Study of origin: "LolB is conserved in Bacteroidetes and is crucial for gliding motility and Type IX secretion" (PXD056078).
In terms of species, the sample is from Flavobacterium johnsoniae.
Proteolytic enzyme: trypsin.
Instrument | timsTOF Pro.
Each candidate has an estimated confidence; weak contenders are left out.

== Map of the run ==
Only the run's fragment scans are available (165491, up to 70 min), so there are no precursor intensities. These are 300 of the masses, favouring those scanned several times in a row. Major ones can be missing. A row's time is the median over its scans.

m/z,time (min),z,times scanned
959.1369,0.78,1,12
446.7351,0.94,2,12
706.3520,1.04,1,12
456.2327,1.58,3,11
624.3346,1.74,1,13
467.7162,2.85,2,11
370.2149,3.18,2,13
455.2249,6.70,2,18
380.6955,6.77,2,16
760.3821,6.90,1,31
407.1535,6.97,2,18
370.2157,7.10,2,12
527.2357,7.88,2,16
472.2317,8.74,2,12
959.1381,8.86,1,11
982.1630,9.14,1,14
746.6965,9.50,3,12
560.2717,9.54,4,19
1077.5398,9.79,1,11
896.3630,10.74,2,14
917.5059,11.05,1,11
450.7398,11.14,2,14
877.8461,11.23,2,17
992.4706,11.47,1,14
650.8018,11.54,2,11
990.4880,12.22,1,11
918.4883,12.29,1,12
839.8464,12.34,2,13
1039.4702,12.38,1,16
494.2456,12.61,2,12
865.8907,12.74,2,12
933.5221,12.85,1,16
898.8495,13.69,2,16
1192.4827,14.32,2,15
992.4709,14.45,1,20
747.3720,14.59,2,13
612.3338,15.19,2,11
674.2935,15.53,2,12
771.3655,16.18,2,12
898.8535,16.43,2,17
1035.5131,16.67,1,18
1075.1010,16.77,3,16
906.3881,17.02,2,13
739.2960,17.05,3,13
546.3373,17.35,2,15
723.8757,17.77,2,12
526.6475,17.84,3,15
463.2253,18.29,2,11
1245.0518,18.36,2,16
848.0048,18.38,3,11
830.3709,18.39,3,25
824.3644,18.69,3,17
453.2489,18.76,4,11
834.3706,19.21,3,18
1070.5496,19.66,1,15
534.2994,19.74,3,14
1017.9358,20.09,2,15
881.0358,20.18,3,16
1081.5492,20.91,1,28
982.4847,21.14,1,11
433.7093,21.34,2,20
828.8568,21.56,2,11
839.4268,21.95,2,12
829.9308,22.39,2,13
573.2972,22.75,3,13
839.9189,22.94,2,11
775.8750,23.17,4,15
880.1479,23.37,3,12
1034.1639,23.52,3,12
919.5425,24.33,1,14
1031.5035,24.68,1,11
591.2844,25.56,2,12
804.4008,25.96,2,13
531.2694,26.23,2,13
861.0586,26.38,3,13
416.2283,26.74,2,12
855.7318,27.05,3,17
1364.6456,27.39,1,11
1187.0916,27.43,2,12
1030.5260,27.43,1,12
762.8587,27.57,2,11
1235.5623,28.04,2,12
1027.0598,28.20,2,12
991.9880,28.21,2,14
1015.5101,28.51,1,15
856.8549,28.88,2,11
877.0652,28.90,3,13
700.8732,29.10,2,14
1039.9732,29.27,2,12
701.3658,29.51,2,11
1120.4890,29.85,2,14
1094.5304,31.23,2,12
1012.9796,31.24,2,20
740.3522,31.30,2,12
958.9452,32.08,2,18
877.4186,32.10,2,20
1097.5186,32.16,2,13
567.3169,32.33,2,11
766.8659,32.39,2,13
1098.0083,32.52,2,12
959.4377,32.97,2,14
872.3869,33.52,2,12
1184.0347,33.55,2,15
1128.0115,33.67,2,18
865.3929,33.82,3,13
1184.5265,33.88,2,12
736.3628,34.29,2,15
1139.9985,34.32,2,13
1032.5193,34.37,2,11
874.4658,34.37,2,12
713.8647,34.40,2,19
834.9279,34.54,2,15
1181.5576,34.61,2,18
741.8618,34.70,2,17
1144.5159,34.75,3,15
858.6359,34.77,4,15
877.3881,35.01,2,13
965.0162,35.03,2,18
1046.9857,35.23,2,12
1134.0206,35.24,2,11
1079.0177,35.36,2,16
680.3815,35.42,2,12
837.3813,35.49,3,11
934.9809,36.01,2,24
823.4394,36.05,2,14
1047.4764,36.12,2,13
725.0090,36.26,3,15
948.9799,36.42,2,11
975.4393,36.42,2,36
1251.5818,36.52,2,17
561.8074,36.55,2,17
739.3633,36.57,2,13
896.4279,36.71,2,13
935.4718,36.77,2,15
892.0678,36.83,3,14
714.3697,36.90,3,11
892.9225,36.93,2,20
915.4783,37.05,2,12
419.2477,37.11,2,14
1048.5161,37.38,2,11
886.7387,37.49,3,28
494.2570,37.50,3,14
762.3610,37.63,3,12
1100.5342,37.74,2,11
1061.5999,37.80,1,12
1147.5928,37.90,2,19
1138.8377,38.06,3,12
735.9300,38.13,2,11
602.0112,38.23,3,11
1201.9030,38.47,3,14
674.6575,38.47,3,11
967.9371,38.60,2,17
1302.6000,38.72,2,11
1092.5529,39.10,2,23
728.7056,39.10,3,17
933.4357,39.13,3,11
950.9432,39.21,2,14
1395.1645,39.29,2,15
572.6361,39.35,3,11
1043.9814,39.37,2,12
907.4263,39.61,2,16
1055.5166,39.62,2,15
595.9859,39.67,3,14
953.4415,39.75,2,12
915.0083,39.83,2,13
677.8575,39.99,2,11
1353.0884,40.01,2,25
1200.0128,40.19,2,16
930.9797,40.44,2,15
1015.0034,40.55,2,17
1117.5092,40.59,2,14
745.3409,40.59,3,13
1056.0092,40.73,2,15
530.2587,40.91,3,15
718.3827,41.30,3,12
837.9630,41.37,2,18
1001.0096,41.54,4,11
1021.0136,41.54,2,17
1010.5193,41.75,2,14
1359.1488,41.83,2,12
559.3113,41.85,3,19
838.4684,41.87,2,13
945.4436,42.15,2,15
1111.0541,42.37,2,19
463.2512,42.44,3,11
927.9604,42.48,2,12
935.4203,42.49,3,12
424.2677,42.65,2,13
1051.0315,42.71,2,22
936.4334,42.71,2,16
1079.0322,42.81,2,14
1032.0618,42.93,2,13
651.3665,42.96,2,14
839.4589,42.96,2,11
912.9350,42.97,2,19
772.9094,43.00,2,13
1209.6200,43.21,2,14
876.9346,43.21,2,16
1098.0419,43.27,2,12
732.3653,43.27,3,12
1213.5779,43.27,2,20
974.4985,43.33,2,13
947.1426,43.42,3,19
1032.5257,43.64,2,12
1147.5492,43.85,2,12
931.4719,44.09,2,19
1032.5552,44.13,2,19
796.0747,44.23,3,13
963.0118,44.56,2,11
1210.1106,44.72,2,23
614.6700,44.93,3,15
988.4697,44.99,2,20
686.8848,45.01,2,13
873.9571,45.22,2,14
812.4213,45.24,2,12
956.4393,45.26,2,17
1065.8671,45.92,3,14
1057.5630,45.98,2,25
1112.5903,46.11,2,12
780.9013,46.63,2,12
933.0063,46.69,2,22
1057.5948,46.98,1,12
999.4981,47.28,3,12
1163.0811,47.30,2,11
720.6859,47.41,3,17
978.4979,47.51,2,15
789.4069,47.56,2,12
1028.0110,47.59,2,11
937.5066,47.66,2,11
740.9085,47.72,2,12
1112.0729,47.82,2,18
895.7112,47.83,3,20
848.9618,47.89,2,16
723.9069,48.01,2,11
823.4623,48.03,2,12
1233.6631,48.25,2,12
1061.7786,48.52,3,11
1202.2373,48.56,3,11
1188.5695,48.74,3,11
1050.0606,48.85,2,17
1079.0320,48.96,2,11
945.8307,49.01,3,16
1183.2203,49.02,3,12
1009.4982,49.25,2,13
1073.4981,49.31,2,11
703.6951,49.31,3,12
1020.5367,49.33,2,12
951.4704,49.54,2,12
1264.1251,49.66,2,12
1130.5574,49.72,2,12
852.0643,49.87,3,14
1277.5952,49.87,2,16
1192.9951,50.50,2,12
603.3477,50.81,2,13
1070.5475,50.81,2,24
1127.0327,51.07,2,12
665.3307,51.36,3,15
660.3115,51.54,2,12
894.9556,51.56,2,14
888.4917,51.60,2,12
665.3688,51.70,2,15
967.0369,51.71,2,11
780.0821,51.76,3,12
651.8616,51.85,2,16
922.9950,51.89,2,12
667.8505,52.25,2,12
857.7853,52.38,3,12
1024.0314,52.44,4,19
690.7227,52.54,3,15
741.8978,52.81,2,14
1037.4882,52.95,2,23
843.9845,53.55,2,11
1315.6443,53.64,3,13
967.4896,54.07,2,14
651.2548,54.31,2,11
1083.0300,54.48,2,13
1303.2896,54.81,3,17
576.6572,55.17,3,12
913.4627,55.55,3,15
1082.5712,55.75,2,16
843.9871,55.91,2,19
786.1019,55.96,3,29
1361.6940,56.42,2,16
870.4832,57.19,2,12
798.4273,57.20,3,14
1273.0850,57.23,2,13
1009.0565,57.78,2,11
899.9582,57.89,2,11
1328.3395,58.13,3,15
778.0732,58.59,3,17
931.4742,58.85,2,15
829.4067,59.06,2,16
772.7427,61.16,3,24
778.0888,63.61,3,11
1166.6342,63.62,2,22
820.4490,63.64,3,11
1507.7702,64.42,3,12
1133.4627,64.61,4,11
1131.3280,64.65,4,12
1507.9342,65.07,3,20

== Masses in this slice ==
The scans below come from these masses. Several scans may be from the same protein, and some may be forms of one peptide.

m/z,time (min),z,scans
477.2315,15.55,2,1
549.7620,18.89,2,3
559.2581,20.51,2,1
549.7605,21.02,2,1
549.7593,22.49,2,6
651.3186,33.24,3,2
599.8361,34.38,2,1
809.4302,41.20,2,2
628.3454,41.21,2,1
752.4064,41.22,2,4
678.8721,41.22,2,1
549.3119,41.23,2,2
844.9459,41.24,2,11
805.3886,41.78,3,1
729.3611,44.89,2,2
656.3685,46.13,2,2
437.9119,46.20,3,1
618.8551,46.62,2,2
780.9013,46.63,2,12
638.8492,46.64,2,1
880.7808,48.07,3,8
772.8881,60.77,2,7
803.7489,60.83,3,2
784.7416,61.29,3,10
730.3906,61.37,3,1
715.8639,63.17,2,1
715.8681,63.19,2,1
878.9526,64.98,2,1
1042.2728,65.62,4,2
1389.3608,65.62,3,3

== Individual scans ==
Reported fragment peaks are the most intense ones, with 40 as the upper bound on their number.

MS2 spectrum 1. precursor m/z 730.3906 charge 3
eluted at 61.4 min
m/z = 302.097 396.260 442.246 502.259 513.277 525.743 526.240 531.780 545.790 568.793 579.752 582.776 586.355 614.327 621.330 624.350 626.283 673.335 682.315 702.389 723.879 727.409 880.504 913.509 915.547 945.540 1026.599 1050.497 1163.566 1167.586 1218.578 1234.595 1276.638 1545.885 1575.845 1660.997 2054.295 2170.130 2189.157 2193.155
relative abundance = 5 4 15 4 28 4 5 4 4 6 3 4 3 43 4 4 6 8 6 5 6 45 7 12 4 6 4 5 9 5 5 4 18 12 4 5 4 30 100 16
Identified fragments:
ion	m/z
y4+	442.25
y5+ +A	513.28
y6+ +T	614.33
y7+ +L	727.41
y9+ +SV	913.51
y10+ +L	1026.60
y14+	1545.89
y16++ +TI	880.50
b3+ +DDA	302.10
b9++	525.74
b10+ +L	1163.57
b11+ +L	1276.64
b14+ +SVL	1575.85
b6-H2O+	626.28
b12-H2O++	673.34
p+	2189.16
Suggested sequence: DDAQTIYKDLLSVLTAASHK (0.99)
Protein: RagB/SusD domain protein (Fjoh_0404, A5FMX2)

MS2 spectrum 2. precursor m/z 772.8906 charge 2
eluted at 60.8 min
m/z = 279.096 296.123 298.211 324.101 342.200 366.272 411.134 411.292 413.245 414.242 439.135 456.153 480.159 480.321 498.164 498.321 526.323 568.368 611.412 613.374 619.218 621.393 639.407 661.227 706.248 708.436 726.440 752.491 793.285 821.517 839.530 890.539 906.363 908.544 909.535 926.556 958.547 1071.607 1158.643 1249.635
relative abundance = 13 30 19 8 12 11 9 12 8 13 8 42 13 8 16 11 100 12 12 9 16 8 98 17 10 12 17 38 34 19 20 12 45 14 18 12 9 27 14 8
Identified fragments:
ion	m/z
y2+ +YN	296.12
y3+ +C[Carbamidomethyl]	456.15
y4+ +Y	619.22
y5+ +S	706.25
y6+ +S	793.29
y7+ +L	906.36
b3+ +IAI	298.21
b4+ +I	411.29
b5+ +D	526.32
b6+ +I	639.41
b7+ +L	752.49
b8+ +S	839.53
b9+ +S	926.56
b11+ +YC[Carbamidomethyl]	1249.64
y2-NH3+	279.10
b6-H2O+	621.39
b8-H2O+	821.52
b9-H2O+	908.54
b10-H2O+	1071.61
a6+	611.41
internal YC[Carbamidomethyl]	324.10
internal IID	342.20
internal SYC[Carbamidomethyl]	411.13
internal SSYC[Carbamidomethyl]	498.16
Suggested sequence: IAIIDILSSYC[Carbamidomethyl]YN (0.99)
Protein: RagB/SusD domain protein (Fjoh_0404, A5FMX2)

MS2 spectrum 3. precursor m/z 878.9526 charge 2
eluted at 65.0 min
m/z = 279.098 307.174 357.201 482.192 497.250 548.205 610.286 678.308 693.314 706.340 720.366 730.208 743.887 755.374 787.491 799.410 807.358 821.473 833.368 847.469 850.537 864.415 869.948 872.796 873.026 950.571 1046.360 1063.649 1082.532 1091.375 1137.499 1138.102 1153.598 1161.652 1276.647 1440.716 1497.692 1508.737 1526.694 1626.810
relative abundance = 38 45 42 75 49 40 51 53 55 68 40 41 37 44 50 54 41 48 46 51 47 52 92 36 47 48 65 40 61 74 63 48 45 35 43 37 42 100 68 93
Identified fragments:
ion	m/z
y7+	787.49
y8+ +Y	950.57
y9+ +I	1063.65
b2+ +YD	279.10
b7+	807.36
b12++	720.37
b13-H2O+	1508.74
b13-NH3++	755.37
p-H2O++	869.95
Suggested sequence: YDDAQTIYKDLLSVL (0.80); or another sequence or form (0.20)
Protein: RagB/SusD domain protein (Fjoh_0404, A5FMX2), if the peptide is right

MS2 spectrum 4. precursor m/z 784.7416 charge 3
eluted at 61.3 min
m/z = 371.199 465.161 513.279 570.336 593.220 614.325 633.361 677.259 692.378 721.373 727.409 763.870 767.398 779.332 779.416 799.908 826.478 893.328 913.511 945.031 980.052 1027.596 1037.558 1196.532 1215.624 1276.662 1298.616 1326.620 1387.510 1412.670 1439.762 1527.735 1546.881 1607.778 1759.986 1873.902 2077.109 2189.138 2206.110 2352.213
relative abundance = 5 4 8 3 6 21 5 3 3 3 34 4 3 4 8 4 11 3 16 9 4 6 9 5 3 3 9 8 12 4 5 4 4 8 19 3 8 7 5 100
Relative to scan 1, the neutral mass is about 163.05 Da heavier. Shared peaks include that scan's y5+, y6+, y7+ and y9+. Moved by the same mass: that scan's b3+ to 465.16 (b4+ here), b10+ to 1326.62 (b11+ here).
Identified fragments:
ion	m/z
y3+ +SHK	371.20
y5+ +AA	513.28
y6+ +T	614.33
y7+ +L	727.41
y8+ +V	826.48
y9+ +S	913.51
y11++ +LL	570.34
y16+	1759.99
y18++ +AQ	980.05
y19++ +D	1037.56
y20+ +D	2189.14
b4+	465.16
b5+ +Q	593.22
b11+	1326.62
b13++ +LS	763.87
b20+	2206.11
b14-H2O+	1607.78
p+	2352.21
Suggested sequence: YDDAQTIYKDLLSVLTAASHK (0.99)
Protein: RagB/SusD domain protein (Fjoh_0404, A5FMX2)

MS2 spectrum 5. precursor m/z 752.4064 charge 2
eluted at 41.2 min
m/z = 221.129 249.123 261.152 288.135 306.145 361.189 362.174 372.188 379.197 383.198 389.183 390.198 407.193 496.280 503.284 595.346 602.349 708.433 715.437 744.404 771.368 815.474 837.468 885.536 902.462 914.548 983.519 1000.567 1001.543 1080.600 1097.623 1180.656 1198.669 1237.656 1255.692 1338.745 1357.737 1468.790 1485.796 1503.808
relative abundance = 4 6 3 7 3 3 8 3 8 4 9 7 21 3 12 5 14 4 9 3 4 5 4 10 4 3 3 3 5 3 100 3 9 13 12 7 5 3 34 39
Identified fragments:
ion	m/z
y2+ +NK	261.15
y3+ +E	390.20
y4+ +I	503.28
y5+ +V	602.35
y6+ +I	715.44
y8+ +GL	885.54
y9+ +D	1000.57
y10+ +P	1097.62
y11+ +T	1198.67
y12+ +G	1255.69
b2+ +FT	249.12
b3+ +G	306.15
b4+ +T	407.19
b9+	902.46
b10+ +V	1001.54
y3-H2O+	372.19
y10-NH3+	1080.60
y11-H2O+	1180.66
b3-H2O+	288.14
b4-H2O+	389.18
b8-H2O+	771.37
b10-H2O+	983.52
a2+	221.13
a4+	379.20
p+	1503.81
internal PDGLI	496.28
internal PDGLIV	595.35
Suggested sequence: FTGTPDGLIVIENK (0.99)
Protein: RagB/SusD domain protein (Fjoh_0404, A5FMX2)

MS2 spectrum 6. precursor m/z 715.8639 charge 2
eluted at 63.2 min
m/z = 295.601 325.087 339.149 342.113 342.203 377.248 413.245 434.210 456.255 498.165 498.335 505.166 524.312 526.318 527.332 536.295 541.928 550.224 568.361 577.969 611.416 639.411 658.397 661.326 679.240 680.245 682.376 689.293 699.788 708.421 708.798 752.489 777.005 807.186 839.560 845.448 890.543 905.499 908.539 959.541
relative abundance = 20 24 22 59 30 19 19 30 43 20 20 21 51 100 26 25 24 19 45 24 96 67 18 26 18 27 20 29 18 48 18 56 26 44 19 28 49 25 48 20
Compared with scan 2, the neutral mass is about 114.05 Da lighter. Recurring here: scan 2's b5+, b6+ and b7+. Shifted by that mass: scan 2's y4+ to 505.17 (y3+ here), y6+ to 679.24 (y5+ here).
Identified fragments:
ion	m/z
y2+ +C[Carbamidomethyl]Y	342.11
y3+ +Y	505.17
y5+ +SS	679.24
b5+	526.32
b6+ +I	639.41
b7+ +L	752.49
b9-H2O+	908.54
a6+	611.42
internal IID	342.20
internal SSYC[Carbamidomethyl]	498.17
Suggested sequence: IAIIDILSSYC[Carbamidomethyl]Y (0.85); or another sequence or form (0.15)
Protein: RagB/SusD domain protein (Fjoh_0404, A5FMX2)

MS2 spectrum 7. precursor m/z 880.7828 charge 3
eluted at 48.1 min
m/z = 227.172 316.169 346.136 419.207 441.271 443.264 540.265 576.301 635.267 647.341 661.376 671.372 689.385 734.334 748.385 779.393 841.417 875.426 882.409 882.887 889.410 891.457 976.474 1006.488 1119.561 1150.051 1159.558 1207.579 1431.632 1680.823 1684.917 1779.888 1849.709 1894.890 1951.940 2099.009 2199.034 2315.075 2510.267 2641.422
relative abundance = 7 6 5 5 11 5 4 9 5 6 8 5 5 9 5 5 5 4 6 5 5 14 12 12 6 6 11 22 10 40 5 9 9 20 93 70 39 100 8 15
Identified fragments:
ion	m/z
y8+	891.46
y9+ +D	1006.49
y10+ +L	1119.56
y15+	1680.82
y16+ +V	1779.89
y17+ +D	1894.89
y18+ +G	1951.94
y18++	976.47
y19+ +F	2099.01
y21+ +DT	2315.08
y22++ +V	1207.58
b2+ +IL	227.17
b4+ +VD	441.27
b6+ +TF	689.39
b6-H2O+	671.37
Suggested sequence: ILVDTFGDVPYTEALDIDGHPQPK (0.90)
Protein: RagB/SusD domain protein (Fjoh_0404, A5FMX2)

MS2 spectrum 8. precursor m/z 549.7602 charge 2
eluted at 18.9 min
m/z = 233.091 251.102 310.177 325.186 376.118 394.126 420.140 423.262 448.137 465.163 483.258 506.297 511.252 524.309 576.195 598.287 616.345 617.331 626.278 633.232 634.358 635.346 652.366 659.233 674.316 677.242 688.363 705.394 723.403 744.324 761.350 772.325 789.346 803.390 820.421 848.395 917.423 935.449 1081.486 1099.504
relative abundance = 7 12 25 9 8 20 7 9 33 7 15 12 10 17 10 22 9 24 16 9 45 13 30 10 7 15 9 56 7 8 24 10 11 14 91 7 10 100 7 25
Compared with scan 4, the neutral mass is about 1253.70 Da lighter. Shared peaks include that scan's b4+. Shifted by that mass: that scan's y16+ to 506.30 (y4+ here), y20+ to 935.45 (y8+ here).
Identified fragments:
ion	m/z
y2+ +YK	310.18
y3+ +I	423.26
y4+ +T[Dehydrated]	506.30
y5+ +Q	634.36
y6+ +A	705.39
y7+ +D	820.42
y8+ +D	935.45
b3+ +YDD	394.13
b4+ +A	465.16
b7+ +QT[Dehydrated]I	789.35
y5-H2O+	616.35
y5-NH3+	617.33
y6-NH3+	688.36
y7-NH3+	803.39
b3-H2O+	376.12
b5-NH3+	576.20
b6-NH3+	659.23
a2+	251.10
a7+	761.35
internal QT[Dehydrated]I	325.19
Suggested sequence: YDDAQT[Dehydrated]IYK (0.85); or another sequence or form (0.15)
Protein: RagB/SusD domain protein (Fjoh_0404, A5FMX2)

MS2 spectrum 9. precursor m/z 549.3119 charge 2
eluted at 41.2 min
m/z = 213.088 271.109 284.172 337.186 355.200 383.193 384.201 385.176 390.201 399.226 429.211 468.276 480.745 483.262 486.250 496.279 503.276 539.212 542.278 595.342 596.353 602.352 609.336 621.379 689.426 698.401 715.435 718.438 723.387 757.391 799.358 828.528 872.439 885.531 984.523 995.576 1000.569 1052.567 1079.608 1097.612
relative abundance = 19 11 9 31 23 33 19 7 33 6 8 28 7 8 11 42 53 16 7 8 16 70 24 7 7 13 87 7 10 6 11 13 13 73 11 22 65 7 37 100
Against scan 5, this peptide measures about 406.19 Da lighter. The peaks in common include that scan's y3+, y4+, y5+, y6+, y8+ and y9+. Moved by the same mass: that scan's b9+ to 496.28 (b5+ here), b10+ to 595.34 (b6+ here).
Identified fragments:
ion	m/z
y3+ +ENK	390.20
y4+ +I	503.28
y5+ +V	602.35
y6+ +I	715.44
y7+ +L	828.53
y8+ +G	885.53
y9+ +D	1000.57
b2+ +PD	213.09
b4+ +GL	383.19
b5+ +I	496.28
b6+ +V	595.34
y4-NH3+	486.25
y6-NH3+	698.40
a4+	355.20
internal DGLI	399.23
Suggested sequence: PDGLIVIENK (0.99)
Protein: RagB/SusD domain protein (Fjoh_0404, A5FMX2)

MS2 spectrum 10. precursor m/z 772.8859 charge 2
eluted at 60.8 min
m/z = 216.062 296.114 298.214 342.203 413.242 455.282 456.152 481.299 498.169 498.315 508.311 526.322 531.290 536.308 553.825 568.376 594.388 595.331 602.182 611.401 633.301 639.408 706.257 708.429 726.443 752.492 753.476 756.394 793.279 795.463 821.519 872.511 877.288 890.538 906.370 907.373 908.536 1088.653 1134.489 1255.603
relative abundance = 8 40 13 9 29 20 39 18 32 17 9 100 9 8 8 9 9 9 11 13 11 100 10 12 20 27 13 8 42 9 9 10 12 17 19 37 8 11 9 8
Same precursor as scan 2 and at about the same time. The peaks in common include that scan's b3+, b5+, b6+, b7+, y3+, y5+, y6+ and y7+.
Identified fragments:
ion	m/z
y3+ +C[Carbamidomethyl]YN	456.15
y5+ +SY	706.26
y6+ +S	793.28
y7+ +L	906.37
y9+ +DI	1134.49
b3+ +IAI	298.21
b5+ +ID	526.32
b6+ +I	639.41
b7+ +L	752.49
y4-NH3+	602.18
b5-H2O+	508.31
b8-H2O+	821.52
b9-H2O+	908.54
internal IID	342.20
internal AIID	413.24
internal SSYC[Carbamidomethyl]	498.17
Suggested sequence: IAIIDILSSYC[Carbamidomethyl]YN (0.99)
Protein: RagB/SusD domain protein (Fjoh_0404, A5FMX2)

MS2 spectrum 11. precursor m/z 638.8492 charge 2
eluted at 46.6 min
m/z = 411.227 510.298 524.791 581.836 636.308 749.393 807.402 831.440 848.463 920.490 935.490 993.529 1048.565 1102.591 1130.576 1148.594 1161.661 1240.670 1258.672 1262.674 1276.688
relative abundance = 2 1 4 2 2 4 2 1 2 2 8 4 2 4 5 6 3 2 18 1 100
Identified fragments: no ion series assigned
Suggested sequence: not identified

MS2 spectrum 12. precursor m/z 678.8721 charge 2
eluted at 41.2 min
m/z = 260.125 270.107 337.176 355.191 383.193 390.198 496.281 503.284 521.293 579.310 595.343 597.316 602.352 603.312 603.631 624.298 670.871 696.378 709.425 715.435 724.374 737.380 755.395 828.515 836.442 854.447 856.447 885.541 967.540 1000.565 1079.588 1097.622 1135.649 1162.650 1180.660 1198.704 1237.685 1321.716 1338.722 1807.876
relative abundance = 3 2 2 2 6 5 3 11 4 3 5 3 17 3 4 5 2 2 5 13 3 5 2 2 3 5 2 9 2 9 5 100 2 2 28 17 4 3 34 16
Against scan 5, this peptide measures about 147.07 Da lighter. Recurring here: that scan's y3+, y4+, y5+, y6+, y8+, y9+ and y10+. Moved by the same mass: that scan's b4+ to 260.13 (b3+ here), b9+ to 755.40 (b8+ here).
Identified fragments:
ion	m/z
y3+ +ENK	390.20
y4+ +I	503.28
y5+ +V	602.35
y6+ +I	715.44
y7+ +L	828.52
y8+ +G	885.54
y9+ +D	1000.57
y10+ +P	1097.62
b3+ +TGT	260.13
b8+	755.40
b10+ +VI	967.54
y11-H2O+	1180.66
y12-H2O+	1237.69
b7-H2O+	624.30
b8-H2O+	737.38
b9-H2O+	836.44
internal PDG	270.11
internal PDGL	383.19
internal PDGLIV	595.34
Suggested sequence: TGTPDGLIVIENK (0.99)
Protein: RagB/SusD domain protein (Fjoh_0404, A5FMX2)

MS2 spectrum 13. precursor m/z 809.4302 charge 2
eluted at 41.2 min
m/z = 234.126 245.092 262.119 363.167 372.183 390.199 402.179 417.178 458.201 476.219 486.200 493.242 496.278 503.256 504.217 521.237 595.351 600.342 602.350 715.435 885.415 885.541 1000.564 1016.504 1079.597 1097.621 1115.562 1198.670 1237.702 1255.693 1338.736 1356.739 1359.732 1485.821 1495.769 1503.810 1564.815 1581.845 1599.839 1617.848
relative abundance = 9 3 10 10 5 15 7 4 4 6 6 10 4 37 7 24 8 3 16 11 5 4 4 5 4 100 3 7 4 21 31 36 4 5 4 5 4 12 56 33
Compared with scan 5, this peptide measures about 114.05 Da heavier. Recurring here: scan 5's y3+, y5+, y6+, y8+, y9+, y10+, y11+ and y12+. Shifted by that mass: scan 5's b2+ to 363.17 (b3+ here), b4+ to 521.24 (b5+ here), b9+ to 1016.50 (b10+ here).
Identified fragments:
ion	m/z
y3+ +ENK	390.20
y5+ +VI	602.35
y6+ +I	715.44
y8+ +GL	885.54
y9+ +D	1000.56
y10+ +P	1097.62
y11+ +T	1198.67
y12+ +G	1255.69
y13+ +T	1356.74
y14+ +F	1503.81
b2+ +NF	262.12
b3+ +T	363.17
b5+ +GT	521.24
b10+	1016.50
y13-H2O+	1338.74
b2-NH3+	245.09
b4-H2O+	402.18
b9-H2O+	885.42
a2+	234.13
a5+	493.24
p+	1617.85
internal PDGLI	496.28
Suggested sequence: NFTGTPDGLIVIENK (0.99)
Protein: RagB/SusD domain protein (Fjoh_0404, A5FMX2)

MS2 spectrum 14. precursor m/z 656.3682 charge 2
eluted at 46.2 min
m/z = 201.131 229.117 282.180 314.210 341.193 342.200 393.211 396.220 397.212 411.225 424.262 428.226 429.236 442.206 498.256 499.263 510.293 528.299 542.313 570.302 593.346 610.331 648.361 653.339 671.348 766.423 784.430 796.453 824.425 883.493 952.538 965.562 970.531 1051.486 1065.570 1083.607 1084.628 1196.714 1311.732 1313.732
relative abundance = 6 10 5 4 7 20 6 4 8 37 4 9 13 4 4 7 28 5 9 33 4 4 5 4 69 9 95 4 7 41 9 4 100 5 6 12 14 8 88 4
Identified fragments:
ion	m/z
y2+ +H[Carbamidomethyl]K	341.19
y3+ +S	428.23
y4+ +A	499.26
y5+ +A	570.30
y6+ +T	671.35
y7+ +L	784.43
y8+ +V	883.49
y9+ +S	970.53
y10+ +L	1083.61
y10++	542.31
y11+ +L	1196.71
b2+ +DL	229.12
b3+ +L	342.20
b4+ +S	429.24
b5+ +V	528.30
y6-H2O+	653.34
y7-H2O+	766.42
y9-H2O+	952.54
b4-H2O+	411.23
b5-H2O+	510.29
a3+	314.21
p+	1311.73
Suggested sequence: DLLSVLTAASH[Carbamidomethyl]K (0.70); or DLLSVLTAASHK[Carbamidomethyl] (0.05); or another sequence or form (0.25)
Protein: RagB/SusD domain protein (Fjoh_0404, A5FMX2), if the peptide is right

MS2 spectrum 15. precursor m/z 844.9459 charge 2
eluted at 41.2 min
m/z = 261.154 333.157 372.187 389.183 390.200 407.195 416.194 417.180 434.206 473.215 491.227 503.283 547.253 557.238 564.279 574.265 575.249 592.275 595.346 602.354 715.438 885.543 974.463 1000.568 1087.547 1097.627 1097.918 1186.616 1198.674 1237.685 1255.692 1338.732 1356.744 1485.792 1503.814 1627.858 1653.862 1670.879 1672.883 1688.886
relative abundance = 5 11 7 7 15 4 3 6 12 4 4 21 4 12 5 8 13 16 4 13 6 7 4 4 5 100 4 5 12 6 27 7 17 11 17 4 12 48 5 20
Relative to scan 13, this peptide measures about 71.03 Da heavier. Shared peaks include scan 13's y6+, y8+, y9+, y10+, y11+, y12+, y13+ and y14+. Shifted by that mass: scan 13's b2+ to 333.16 (b3+ here), b3+ to 434.21 (b4+ here), b5+ to 592.28 (b6+ here), b10+ to 1087.55 (b11+ here).
Identified fragments:
ion	m/z
y2+ +NK	261.15
y3+ +E	390.20
y4+ +I	503.28
y5+ +V	602.35
y6+ +I	715.44
y8+ +GL	885.54
y9+ +D	1000.57
y10+ +P	1097.63
y11+ +T	1198.67
y12+ +G	1255.69
y13+ +T	1356.74
y14+ +F	1503.81
b3+ +ANF	333.16
b4+ +T	434.21
b5+ +G	491.23
b6+ +T	592.28
b10+	974.46
b11+ +I	1087.55
b12+ +V	1186.62
y3-H2O+	372.19
y12-H2O+	1237.69
y13-H2O+	1338.73
y14-H2O+	1485.79
b4-H2O+	416.19
b4-NH3+	417.18
b5-H2O+	473.22
b6-H2O+	574.27
b6-NH3+	575.25
a6+	564.28
p+	1688.89
internal FTGT	407.20
internal PDGLIV	595.35
Suggested sequence: ANFTGTPDGLIVIENK (0.99)
Protein: RagB/SusD domain protein (Fjoh_0404, A5FMX2)

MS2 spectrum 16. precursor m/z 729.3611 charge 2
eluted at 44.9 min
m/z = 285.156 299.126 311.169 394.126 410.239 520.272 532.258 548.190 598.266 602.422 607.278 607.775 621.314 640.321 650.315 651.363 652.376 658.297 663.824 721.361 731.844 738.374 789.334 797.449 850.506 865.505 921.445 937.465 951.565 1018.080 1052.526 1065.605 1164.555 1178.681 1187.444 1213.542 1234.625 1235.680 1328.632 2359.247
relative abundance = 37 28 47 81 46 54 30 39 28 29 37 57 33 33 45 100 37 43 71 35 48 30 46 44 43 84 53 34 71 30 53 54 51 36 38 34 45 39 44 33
Identified fragments:
ion	m/z
y5+	651.36
y7+ +TI	865.51
b3+ +YDD	394.13
b10+	1213.54
b10++	607.28
b11++ +L	663.82
b7-H2O+	789.33
b10-H2O++	598.27
Suggested sequence: YDDAQTIYKDLL (0.40); or YDDAQTIYKDLI (0.40); or another sequence or form (0.20)
Protein: RagB/SusD domain protein (Fjoh_0404, A5FMX2), if the peptide is right

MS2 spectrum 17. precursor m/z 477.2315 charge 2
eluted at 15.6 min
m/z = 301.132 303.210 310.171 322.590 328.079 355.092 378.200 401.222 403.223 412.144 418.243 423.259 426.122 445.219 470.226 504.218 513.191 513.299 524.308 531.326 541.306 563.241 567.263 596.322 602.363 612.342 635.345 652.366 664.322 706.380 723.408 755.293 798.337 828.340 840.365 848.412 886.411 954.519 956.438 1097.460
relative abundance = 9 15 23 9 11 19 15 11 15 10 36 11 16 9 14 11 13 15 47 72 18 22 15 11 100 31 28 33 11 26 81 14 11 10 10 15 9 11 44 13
Identified fragments:
ion	m/z
y2+ +YK	310.17
y3+ +I	423.26
y4+ +T	524.31
y5+ +Q	652.37
y6+ +A	723.41
y5-NH3+	635.35
y6-NH3+	706.38
b4-H2O+	412.14
b5-H2O+	513.19
internal TIY	378.20
Suggested sequence: DDAQTIYK (0.99)
Protein: RagB/SusD domain protein (Fjoh_0404, A5FMX2)

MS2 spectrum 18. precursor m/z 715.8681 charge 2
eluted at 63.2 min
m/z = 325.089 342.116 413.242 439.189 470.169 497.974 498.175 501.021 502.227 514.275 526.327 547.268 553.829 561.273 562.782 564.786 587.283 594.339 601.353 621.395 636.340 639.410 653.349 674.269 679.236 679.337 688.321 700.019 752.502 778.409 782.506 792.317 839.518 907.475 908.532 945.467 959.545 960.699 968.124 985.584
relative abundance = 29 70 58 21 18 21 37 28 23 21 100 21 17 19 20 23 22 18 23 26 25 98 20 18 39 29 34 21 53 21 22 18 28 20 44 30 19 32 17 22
The same precursor as scan 6 and at about the same time. The peaks in common include that scan's b5+, b6+, b7+, y2+ and y5+.
Identified fragments:
ion	m/z
y2+ +C[Carbamidomethyl]Y	342.12
y5+ +SSY	679.24
y6+ +L	792.32
b5+	526.33
b6+ +I	639.41
b7+ +L	752.50
b8+ +S	839.52
b6-H2O+	621.40
b9-H2O+	908.53
internal AIID	413.24
Suggested sequence: IAIIDILSSYC[Carbamidomethyl]Y (0.80); or another sequence or form (0.20)
Protein: RagB/SusD domain protein (Fjoh_0404, A5FMX2), if the peptide is right

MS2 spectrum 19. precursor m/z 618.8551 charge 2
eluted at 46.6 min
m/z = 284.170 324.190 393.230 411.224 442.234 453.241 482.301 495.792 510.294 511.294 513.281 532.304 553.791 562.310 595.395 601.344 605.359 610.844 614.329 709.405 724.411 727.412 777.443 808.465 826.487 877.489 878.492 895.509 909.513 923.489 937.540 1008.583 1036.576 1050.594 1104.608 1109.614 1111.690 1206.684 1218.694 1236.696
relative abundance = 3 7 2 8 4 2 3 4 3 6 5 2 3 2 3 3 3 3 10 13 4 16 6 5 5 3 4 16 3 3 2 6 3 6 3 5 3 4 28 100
Relative to scan 1, this peptide measures about 952.45 Da lighter. The peaks in common include that scan's y5+, y6+ and y7+.
Identified fragments:
ion	m/z
y2+ +HK	284.17
y4+ +AS	442.23
y5+ +A	513.28
y6+ +T	614.33
y7+ +L	727.41
y8+ +V	826.49
y9+ +S[Dehydrated]	895.51
y10+ +L	1008.58
b4+	411.22
b5+ +V	510.29
b7+ +LT	724.41
y7-H2O+	709.41
y8-H2O+	808.47
y9-H2O+	877.49
y10-H2O++	495.79
b3-H2O+	324.19
b6-H2O+	605.36
b8-H2O+	777.44
a5+	482.30
p+	1236.70
Suggested sequence: DLLS[Dehydrated]VLTAASHK (0.85); or another sequence or form (0.15)
Protein: RagB/SusD domain protein (Fjoh_0404, A5FMX2)

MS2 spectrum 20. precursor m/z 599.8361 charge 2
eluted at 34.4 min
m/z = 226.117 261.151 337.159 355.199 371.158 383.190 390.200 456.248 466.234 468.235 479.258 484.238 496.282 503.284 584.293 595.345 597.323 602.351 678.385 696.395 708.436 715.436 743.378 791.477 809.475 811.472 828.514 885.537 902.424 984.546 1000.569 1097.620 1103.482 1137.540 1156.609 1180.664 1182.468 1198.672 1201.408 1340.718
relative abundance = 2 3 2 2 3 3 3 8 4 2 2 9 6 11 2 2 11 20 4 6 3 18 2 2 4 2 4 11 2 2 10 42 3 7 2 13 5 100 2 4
Relative to scan 9, the neutral mass is about 101.05 Da heavier. Recurring here: that scan's y3+, y4+, y5+, y6+, y7+, y8+ and y9+. Shifted by that mass: that scan's b4+ to 484.24 (b5+ here), b5+ to 597.32 (b6+ here), b6+ to 696.40 (b7+ here).
Identified fragments:
ion	m/z
y2+ +NK	261.15
y3+ +E	390.20
y4+ +I	503.28
y5+ +V	602.35
y6+ +I	715.44
y7+ +L	828.51
y8+ +G	885.54
y9+ +D	1000.57
y10+ +P	1097.62
b4+	371.16
b5+ +L	484.24
b6+ +I	597.32
b7+ +V	696.40
b8+ +I	809.48
b5-H2O+	466.23
b7-H2O+	678.39
b8-H2O+	791.48
a5+	456.25
p+	1198.67
internal PDGL	383.19
internal PDGLIV	595.35
Suggested sequence: TPDGLIVIENK (0.99)
Protein: RagB/SusD domain protein (Fjoh_0404, A5FMX2)

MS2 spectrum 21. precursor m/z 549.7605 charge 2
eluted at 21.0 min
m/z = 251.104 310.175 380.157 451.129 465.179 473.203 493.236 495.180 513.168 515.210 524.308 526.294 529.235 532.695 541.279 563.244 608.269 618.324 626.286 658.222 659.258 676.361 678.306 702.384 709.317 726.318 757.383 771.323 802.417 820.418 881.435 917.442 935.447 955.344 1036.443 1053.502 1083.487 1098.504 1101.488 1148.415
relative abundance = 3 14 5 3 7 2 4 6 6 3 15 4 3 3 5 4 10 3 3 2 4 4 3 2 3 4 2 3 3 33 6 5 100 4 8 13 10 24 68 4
Same precursor as scan 8, but 2 min later. A modification may sit on another residue here, which would move the fragments between the two sites. Shared peaks include that scan's y2+, y7+ and y8+.
Identified fragments:
ion	m/z
y2+ +YK	310.18
y4+ +TI	524.31
y7+ +D[Dehydrated]AQ	820.42
y8+ +D	935.45
y7-H2O+	802.42
y8-H2O+	917.44
b7-H2O+	771.32
a2+	251.10
p+	1098.50
Suggested sequence: YDD[Dehydrated]AQTIYK (0.85); or another sequence or form (0.15)
Protein: RagB/SusD domain protein (Fjoh_0404, A5FMX2)

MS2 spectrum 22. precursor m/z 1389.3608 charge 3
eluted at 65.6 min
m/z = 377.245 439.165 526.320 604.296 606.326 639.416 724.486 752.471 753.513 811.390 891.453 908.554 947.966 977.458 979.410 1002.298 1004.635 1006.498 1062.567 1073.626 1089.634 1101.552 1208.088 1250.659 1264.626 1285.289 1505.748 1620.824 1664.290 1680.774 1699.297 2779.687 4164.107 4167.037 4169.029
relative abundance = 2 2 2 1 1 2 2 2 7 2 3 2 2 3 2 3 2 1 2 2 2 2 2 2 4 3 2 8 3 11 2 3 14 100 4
Identified fragments:
ion	m/z
y5+	606.33
y8+ +IDG	891.45
y9+ +D	1006.50
y17++	947.97
y29++	1664.29
b5+	526.32
b6+ +I	639.42
b10+	1089.63
y10-H2O+	1101.55
y30-NH3++	1699.30
b9-H2O+	908.55
Suggested sequence: IAIIDILSSYC[Carbamidomethyl]YNILVDTFGDVPYTEALDIDGHPQPK (0.60); or another sequence or form (0.40)
Protein: RagB/SusD domain protein (Fjoh_0404, A5FMX2), if the peptide is right

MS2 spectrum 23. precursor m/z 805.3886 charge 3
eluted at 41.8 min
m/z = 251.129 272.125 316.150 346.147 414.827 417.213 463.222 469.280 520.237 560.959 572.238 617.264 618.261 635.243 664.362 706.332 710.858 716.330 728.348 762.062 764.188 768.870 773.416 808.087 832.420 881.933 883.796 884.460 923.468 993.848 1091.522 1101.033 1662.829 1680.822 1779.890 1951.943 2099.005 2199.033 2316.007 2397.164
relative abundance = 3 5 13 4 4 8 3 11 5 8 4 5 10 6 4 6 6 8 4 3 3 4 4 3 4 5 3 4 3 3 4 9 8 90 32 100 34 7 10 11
Compared with scan 7, the neutral mass is about 226.18 Da lighter. Recurring here: that scan's y15+, y16+, y18+ and y19+.
Identified fragments:
ion	m/z
y4+	469.28
y13++	710.86
y15+ +PY	1680.82
y16+ +V	1779.89
y18+ +GD	1951.94
y19+ +F	2099.01
b3+ +VDT	316.15
b4+ +F	463.22
b5+ +G	520.24
y15-H2O+	1662.83
y16-NH3++	881.93
y20-H2O++	1091.52
b6-H2O+	617.26
b7-H2O+	716.33
internal GDV	272.13
Suggested sequence: VDTFGDVPYTEALDIDGHPQPK (0.90)
Protein: RagB/SusD domain protein (Fjoh_0404, A5FMX2)

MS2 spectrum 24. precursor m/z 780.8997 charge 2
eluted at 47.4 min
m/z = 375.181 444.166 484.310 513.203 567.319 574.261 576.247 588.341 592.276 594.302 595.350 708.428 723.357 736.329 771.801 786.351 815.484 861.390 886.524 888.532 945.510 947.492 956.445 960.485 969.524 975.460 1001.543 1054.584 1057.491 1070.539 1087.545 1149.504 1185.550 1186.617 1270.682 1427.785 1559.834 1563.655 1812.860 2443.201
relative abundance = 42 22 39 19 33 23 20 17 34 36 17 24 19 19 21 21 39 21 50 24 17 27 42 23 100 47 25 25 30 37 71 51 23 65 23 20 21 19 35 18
Compared with scan 15, this peptide measures about 128.09 Da lighter. Shared peaks include that scan's b6+, b11+ and b12+. Moved by the same mass: scan 15's y4+ to 375.18 (y3+ here), y10+ to 969.52 (y9+ here).
Identified fragments:
ion	m/z
y3+ +IEN	375.18
y9+	969.52
b6+	592.28
b9+ +PDG	861.39
b11+ +LI	1087.55
b12+ +V	1186.62
b6-H2O+	574.26
b8-H2O+	786.35
b10-H2O+	956.45
internal PDGLIV	595.35
Suggested sequence: ANFTGTPDGLIVIEN (0.85); or another sequence or form (0.15)
Protein: RagB/SusD domain protein (Fjoh_0404, A5FMX2)

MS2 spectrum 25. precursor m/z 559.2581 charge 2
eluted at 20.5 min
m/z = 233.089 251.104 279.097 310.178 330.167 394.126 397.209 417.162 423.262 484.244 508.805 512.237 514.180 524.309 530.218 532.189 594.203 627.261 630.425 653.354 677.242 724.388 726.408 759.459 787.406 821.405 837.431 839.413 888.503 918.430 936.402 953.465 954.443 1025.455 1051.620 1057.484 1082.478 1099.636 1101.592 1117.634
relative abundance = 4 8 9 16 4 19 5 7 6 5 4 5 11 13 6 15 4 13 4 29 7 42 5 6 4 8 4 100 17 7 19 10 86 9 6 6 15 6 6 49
Relative to scan 21, the neutral mass is about 19.00 Da heavier. The peaks in common include scan 21's y2+ and y4+. Moved by the same mass: scan 21's y7+ to 839.41, y8+ to 954.44.
Identified fragments:
ion	m/z
y2+ +YK	310.18
y3+ +I	423.26
y4+ +T	524.31
y5+ +Q[Deamidated]	653.35
y6+ +A	724.39
y7+ +D	839.41
y8+ +D	954.44
b2+ +YD	279.10
b3+ +D	394.13
b5+ +AQ[Deamidated]	594.20
y7-H2O+	821.41
b6-H2O+	677.24
a2+	251.10
internal DAQ[Deamidated]T	417.16
Suggested sequence: YDDAQ[Deamidated]TIYK (0.99)
Protein: RagB/SusD domain protein (Fjoh_0404, A5FMX2)

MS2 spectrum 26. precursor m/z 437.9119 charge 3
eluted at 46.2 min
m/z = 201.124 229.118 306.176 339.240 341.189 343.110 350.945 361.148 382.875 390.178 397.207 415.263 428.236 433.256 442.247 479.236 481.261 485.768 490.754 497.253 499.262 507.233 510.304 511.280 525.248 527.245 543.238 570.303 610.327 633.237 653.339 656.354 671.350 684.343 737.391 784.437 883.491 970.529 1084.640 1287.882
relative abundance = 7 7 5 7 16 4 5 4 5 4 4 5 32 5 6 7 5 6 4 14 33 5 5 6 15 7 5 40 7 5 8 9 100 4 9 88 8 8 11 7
Identified fragments:
ion	m/z
y2+ +H[Carbamidomethyl]K	341.19
y4+ +AS	499.26
y5+ +A	570.30
y6+ +T	671.35
y7+ +L	784.44
y8+ +V	883.49
y8++	442.25
y9+ +S	970.53
y9++	485.77
b2+ +DL	229.12
y4-H2O+	481.26
y6-H2O+	653.34
y8-H2O++	433.26
a2+	201.12
Suggested sequence: DLLSVLTAASH[Carbamidomethyl]K (0.70); or DLLSVLTAASHK[Carbamidomethyl] (0.05); or another sequence or form (0.25)
Protein: RagB/SusD domain protein (Fjoh_0404, A5FMX2), if the peptide is right

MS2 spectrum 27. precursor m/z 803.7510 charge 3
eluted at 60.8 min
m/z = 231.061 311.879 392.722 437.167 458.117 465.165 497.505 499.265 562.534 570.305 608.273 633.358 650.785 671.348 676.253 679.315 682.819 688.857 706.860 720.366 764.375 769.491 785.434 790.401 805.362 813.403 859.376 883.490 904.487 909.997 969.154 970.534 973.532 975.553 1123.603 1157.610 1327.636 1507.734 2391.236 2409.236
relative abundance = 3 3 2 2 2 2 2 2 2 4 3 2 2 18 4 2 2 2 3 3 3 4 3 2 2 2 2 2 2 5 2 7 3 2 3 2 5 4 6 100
Identified fragments:
ion	m/z
y4+	499.27
y5+ +A	570.31
y6+ +T	671.35
y7++ +L	392.72
y8+ +V	883.49
y9+ +S	970.53
y20++	1123.60
b4+	465.17
b12++	720.37
b14++ +SV	813.40
b6-H2O+	676.25
a4+	437.17
p+	2409.24
Suggested sequence: YDDAQTIYKDLLSVLTAASH[Carbamidomethyl]K (0.35); or another sequence or form (0.65)
Protein: RagB/SusD domain protein (Fjoh_0404, A5FMX2), if the peptide is right

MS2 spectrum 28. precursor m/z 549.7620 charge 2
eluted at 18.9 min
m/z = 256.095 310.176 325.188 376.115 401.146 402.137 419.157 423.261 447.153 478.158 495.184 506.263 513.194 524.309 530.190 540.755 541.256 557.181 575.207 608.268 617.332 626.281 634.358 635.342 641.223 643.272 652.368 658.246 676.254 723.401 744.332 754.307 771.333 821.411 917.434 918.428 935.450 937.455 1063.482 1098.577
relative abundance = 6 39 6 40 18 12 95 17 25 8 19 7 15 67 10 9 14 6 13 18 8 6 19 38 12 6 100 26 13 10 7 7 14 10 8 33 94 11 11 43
The same precursor as scan 21, but 2 min earlier. A modification may sit on another residue here, which would move the fragments between the two sites. The peaks in common include that scan's y2+, y4+ and y8+.
Identified fragments:
ion	m/z
y2+ +YK	310.18
y3+ +I	423.26
y4+ +T	524.31
y5+ +Q	652.37
y6+ +A	723.40
y8+ +D[Dehydrated]D	935.45
b3+ +YD[Dehydrated]D	376.12
b4+ +A	447.15
b5+ +Q	575.21
b6+ +T	676.25
y5-H2O+	634.36
y5-NH3+	635.34
y7-NH3+	821.41
y8-H2O+	917.43
y8-NH3+	918.43
b6-H2O+	658.25
b7-H2O+	771.33
a4+	419.16
p-H2O++	540.76
internal QTIY	506.26
Suggested sequence: YD[Dehydrated]DAQTIYK (0.60); or YDD[Dehydrated]AQTIYK (0.30)
Protein: RagB/SusD domain protein (Fjoh_0404, A5FMX2)

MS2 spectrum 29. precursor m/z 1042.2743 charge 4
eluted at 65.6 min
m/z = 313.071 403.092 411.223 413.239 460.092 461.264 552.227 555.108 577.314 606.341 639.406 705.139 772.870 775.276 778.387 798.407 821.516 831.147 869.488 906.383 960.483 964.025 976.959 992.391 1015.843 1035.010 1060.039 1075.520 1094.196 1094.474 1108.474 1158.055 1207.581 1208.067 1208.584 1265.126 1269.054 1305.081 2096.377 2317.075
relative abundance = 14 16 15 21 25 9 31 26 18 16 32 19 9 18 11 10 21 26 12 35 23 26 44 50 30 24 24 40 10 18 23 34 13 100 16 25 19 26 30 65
Identified fragments:
ion	m/z
y5+	606.34
y7+ +DG	778.39
y21++	1158.06
y22++ +V	1207.58
b6+	639.41
b8-H2O+	821.52
Suggested sequence: IAIIDILSSYC[Carbamidomethyl]YNILVDTFGDVPYTEALDIDGHPQPK (0.60); or another sequence or form (0.40)
Protein: RagB/SusD domain protein (Fjoh_0404, A5FMX2), if the peptide is right

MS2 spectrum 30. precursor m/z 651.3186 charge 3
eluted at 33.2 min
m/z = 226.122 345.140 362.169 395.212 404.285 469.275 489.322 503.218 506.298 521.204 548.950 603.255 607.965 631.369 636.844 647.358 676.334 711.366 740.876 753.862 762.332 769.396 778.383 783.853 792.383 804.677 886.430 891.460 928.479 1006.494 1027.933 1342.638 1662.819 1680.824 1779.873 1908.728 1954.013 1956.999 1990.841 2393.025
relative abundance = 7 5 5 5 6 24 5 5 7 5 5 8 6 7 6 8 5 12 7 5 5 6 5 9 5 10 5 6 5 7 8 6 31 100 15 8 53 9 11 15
Against scan 23, this peptide measures about 462.21 Da lighter. Shared peaks include that scan's y4+, y15+ and y16+.
Identified fragments:
ion	m/z
y4+	469.28
y7+ +DGH	778.38
y8+ +I	891.46
y9+ +D	1006.49
y14++	792.38
y15+ +P	1680.82
y16+ +V	1779.87
b7+	762.33
y15-H2O+	1662.82
internal PYT	362.17
Suggested sequence: GDVPYTEALDIDGHPQPK (0.90)
Protein: RagB/SusD domain protein (Fjoh_0404, A5FMX2)

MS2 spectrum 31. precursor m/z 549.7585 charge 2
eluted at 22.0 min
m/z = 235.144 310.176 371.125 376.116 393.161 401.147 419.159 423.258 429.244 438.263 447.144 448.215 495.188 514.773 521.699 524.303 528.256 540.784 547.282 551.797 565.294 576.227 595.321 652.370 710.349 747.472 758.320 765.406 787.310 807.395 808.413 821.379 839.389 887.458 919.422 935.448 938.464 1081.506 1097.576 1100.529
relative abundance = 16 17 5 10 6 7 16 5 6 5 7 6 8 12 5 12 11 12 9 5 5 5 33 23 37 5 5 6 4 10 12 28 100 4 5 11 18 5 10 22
Identified fragments:
ion	m/z
y2+ +YK	310.18
y3+ +I	423.26
y4+ +T	524.30
y5+ +Q	652.37
y8+ +D[Dehydrated]DA	935.45
b3+ +YD[Dehydrated]D	376.12
b4+ +A	447.14
a4+	419.16
Suggested sequence: YD[Dehydrated]DAQTIYK (0.45); or YDD[Dehydrated]AQTIYK (0.45)
Protein: RagB/SusD domain protein (Fjoh_0404, A5FMX2)

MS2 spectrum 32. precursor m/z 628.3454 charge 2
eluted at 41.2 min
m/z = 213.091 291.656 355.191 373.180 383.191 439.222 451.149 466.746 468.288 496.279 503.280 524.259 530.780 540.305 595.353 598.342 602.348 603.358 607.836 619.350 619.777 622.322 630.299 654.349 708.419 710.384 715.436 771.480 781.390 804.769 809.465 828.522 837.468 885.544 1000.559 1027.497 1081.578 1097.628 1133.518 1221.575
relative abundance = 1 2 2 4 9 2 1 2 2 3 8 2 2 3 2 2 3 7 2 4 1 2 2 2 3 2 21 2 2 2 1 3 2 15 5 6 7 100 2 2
Against scan 20, this peptide measures about 57.02 Da heavier. Shared peaks include that scan's y4+, y5+, y6+, y7+, y8+, y9+ and y10+. Moved by the same mass: scan 20's b6+ to 654.35 (b7+ here).
Identified fragments:
ion	m/z
y4+	503.28
y5+ +V	602.35
y6+ +I	715.44
y7+ +L	828.52
y8+ +G	885.54
y9+ +D	1000.56
y10+ +P	1097.63
b7+	654.35
y10-H2O++	540.31
p-H2O++	619.35
internal PDGL	383.19
internal PDGLI	496.28
Suggested sequence: GTPDGLIVIENK (0.99)
Protein: RagB/SusD domain protein (Fjoh_0404, A5FMX2)

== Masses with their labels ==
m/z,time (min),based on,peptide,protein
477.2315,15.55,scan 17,DDAQTIYK,RagB/SusD domain protein (A5FMX2)
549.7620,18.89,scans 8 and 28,YDDAQT[Dehydrated]IYK,RagB/SusD domain protein (A5FMX2)
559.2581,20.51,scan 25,YDDAQ[Deamidated]TIYK,RagB/SusD domain protein (A5FMX2)
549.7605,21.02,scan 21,YDD[Dehydrated]AQTIYK,RagB/SusD domain protein (A5FMX2)
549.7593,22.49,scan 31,YD[Dehydrated]DAQTIYK (site uncertain),RagB/SusD domain protein (A5FMX2)
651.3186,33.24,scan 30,GDVPYTEALDIDGHPQPK,RagB/SusD domain protein (A5FMX2)
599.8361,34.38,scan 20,TPDGLIVIENK,RagB/SusD domain protein (A5FMX2)
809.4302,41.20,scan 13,NFTGTPDGLIVIENK,RagB/SusD domain protein (A5FMX2)
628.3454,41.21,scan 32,GTPDGLIVIENK,RagB/SusD domain protein (A5FMX2)
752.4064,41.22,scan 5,FTGTPDGLIVIENK,RagB/SusD domain protein (A5FMX2)
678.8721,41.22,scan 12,TGTPDGLIVIENK,RagB/SusD domain protein (A5FMX2)
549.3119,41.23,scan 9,PDGLIVIENK,RagB/SusD domain protein (A5FMX2)
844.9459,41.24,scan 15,ANFTGTPDGLIVIENK,RagB/SusD domain protein (A5FMX2)
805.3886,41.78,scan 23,VDTFGDVPYTEALDIDGHPQPK,RagB/SusD domain protein (A5FMX2)
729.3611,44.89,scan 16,YDDAQTIYKDLL (only a guess),"RagB/SusD domain protein (A5FMX2), if the peptide is right"
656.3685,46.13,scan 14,DLLSVLTAASH[Carbamidomethyl]K (uncertain),"RagB/SusD domain protein (A5FMX2), if the peptide is right"
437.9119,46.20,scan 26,DLLSVLTAASH[Carbamidomethyl]K (uncertain),"RagB/SusD domain protein (A5FMX2), if the peptide is right"
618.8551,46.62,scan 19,DLLS[Dehydrated]VLTAASHK,RagB/SusD domain protein (A5FMX2)
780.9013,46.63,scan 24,ANFTGTPDGLIVIEN,RagB/SusD domain protein (A5FMX2)
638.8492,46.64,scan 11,unlabelled,-
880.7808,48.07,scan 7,ILVDTFGDVPYTEALDIDGHPQPK,RagB/SusD domain protein (A5FMX2)
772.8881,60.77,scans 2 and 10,IAIIDILSSYC[Carbamidomethyl]YN,RagB/SusD domain protein (A5FMX2)
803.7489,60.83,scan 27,YDDAQTIYKDLLSVLTAASH[Carbamidomethyl]K (only a guess),"RagB/SusD domain protein (A5FMX2), if the peptide is right"
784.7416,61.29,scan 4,YDDAQTIYKDLLSVLTAASHK,RagB/SusD domain protein (A5FMX2)
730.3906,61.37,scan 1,DDAQTIYKDLLSVLTAASHK,RagB/SusD domain protein (A5FMX2)
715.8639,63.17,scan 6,IAIIDILSSYC[Carbamidomethyl]Y,RagB/SusD domain protein (A5FMX2)
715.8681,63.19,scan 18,IAIIDILSSYC[Carbamidomethyl]Y (uncertain),"RagB/SusD domain protein (A5FMX2), if the peptide is right"
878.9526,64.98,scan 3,YDDAQTIYKDLLSVL (uncertain),"RagB/SusD domain protein (A5FMX2), if the peptide is right"
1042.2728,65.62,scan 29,IAIIDILSSYC[Carbamidomethyl]YNILVDTFGDVPYTEALDIDGHPQPK (uncertain),"RagB/SusD domain protein (A5FMX2), if the peptide is right"
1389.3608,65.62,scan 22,IAIIDILSSYC[Carbamidomethyl]YNILVDTFGDVPYTEALDIDGHPQPK (uncertain),"RagB/SusD domain protein (A5FMX2), if the peptide is right"

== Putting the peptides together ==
- Scans 1, 2, 4, 5, 6, 7, 8, 9, 10, 12, 13, 15, 17, 19, 20, 21, 23, 24, 25, 28, 30, 31 and 32: 18 peptides of RagB/SusD domain protein (Fjoh_0404, A5FMX2). These scans cover residues 115-188 of its 488 residues. Scans 3, 14, 16, 18, 22, 26, 27 and 29 may belong here too.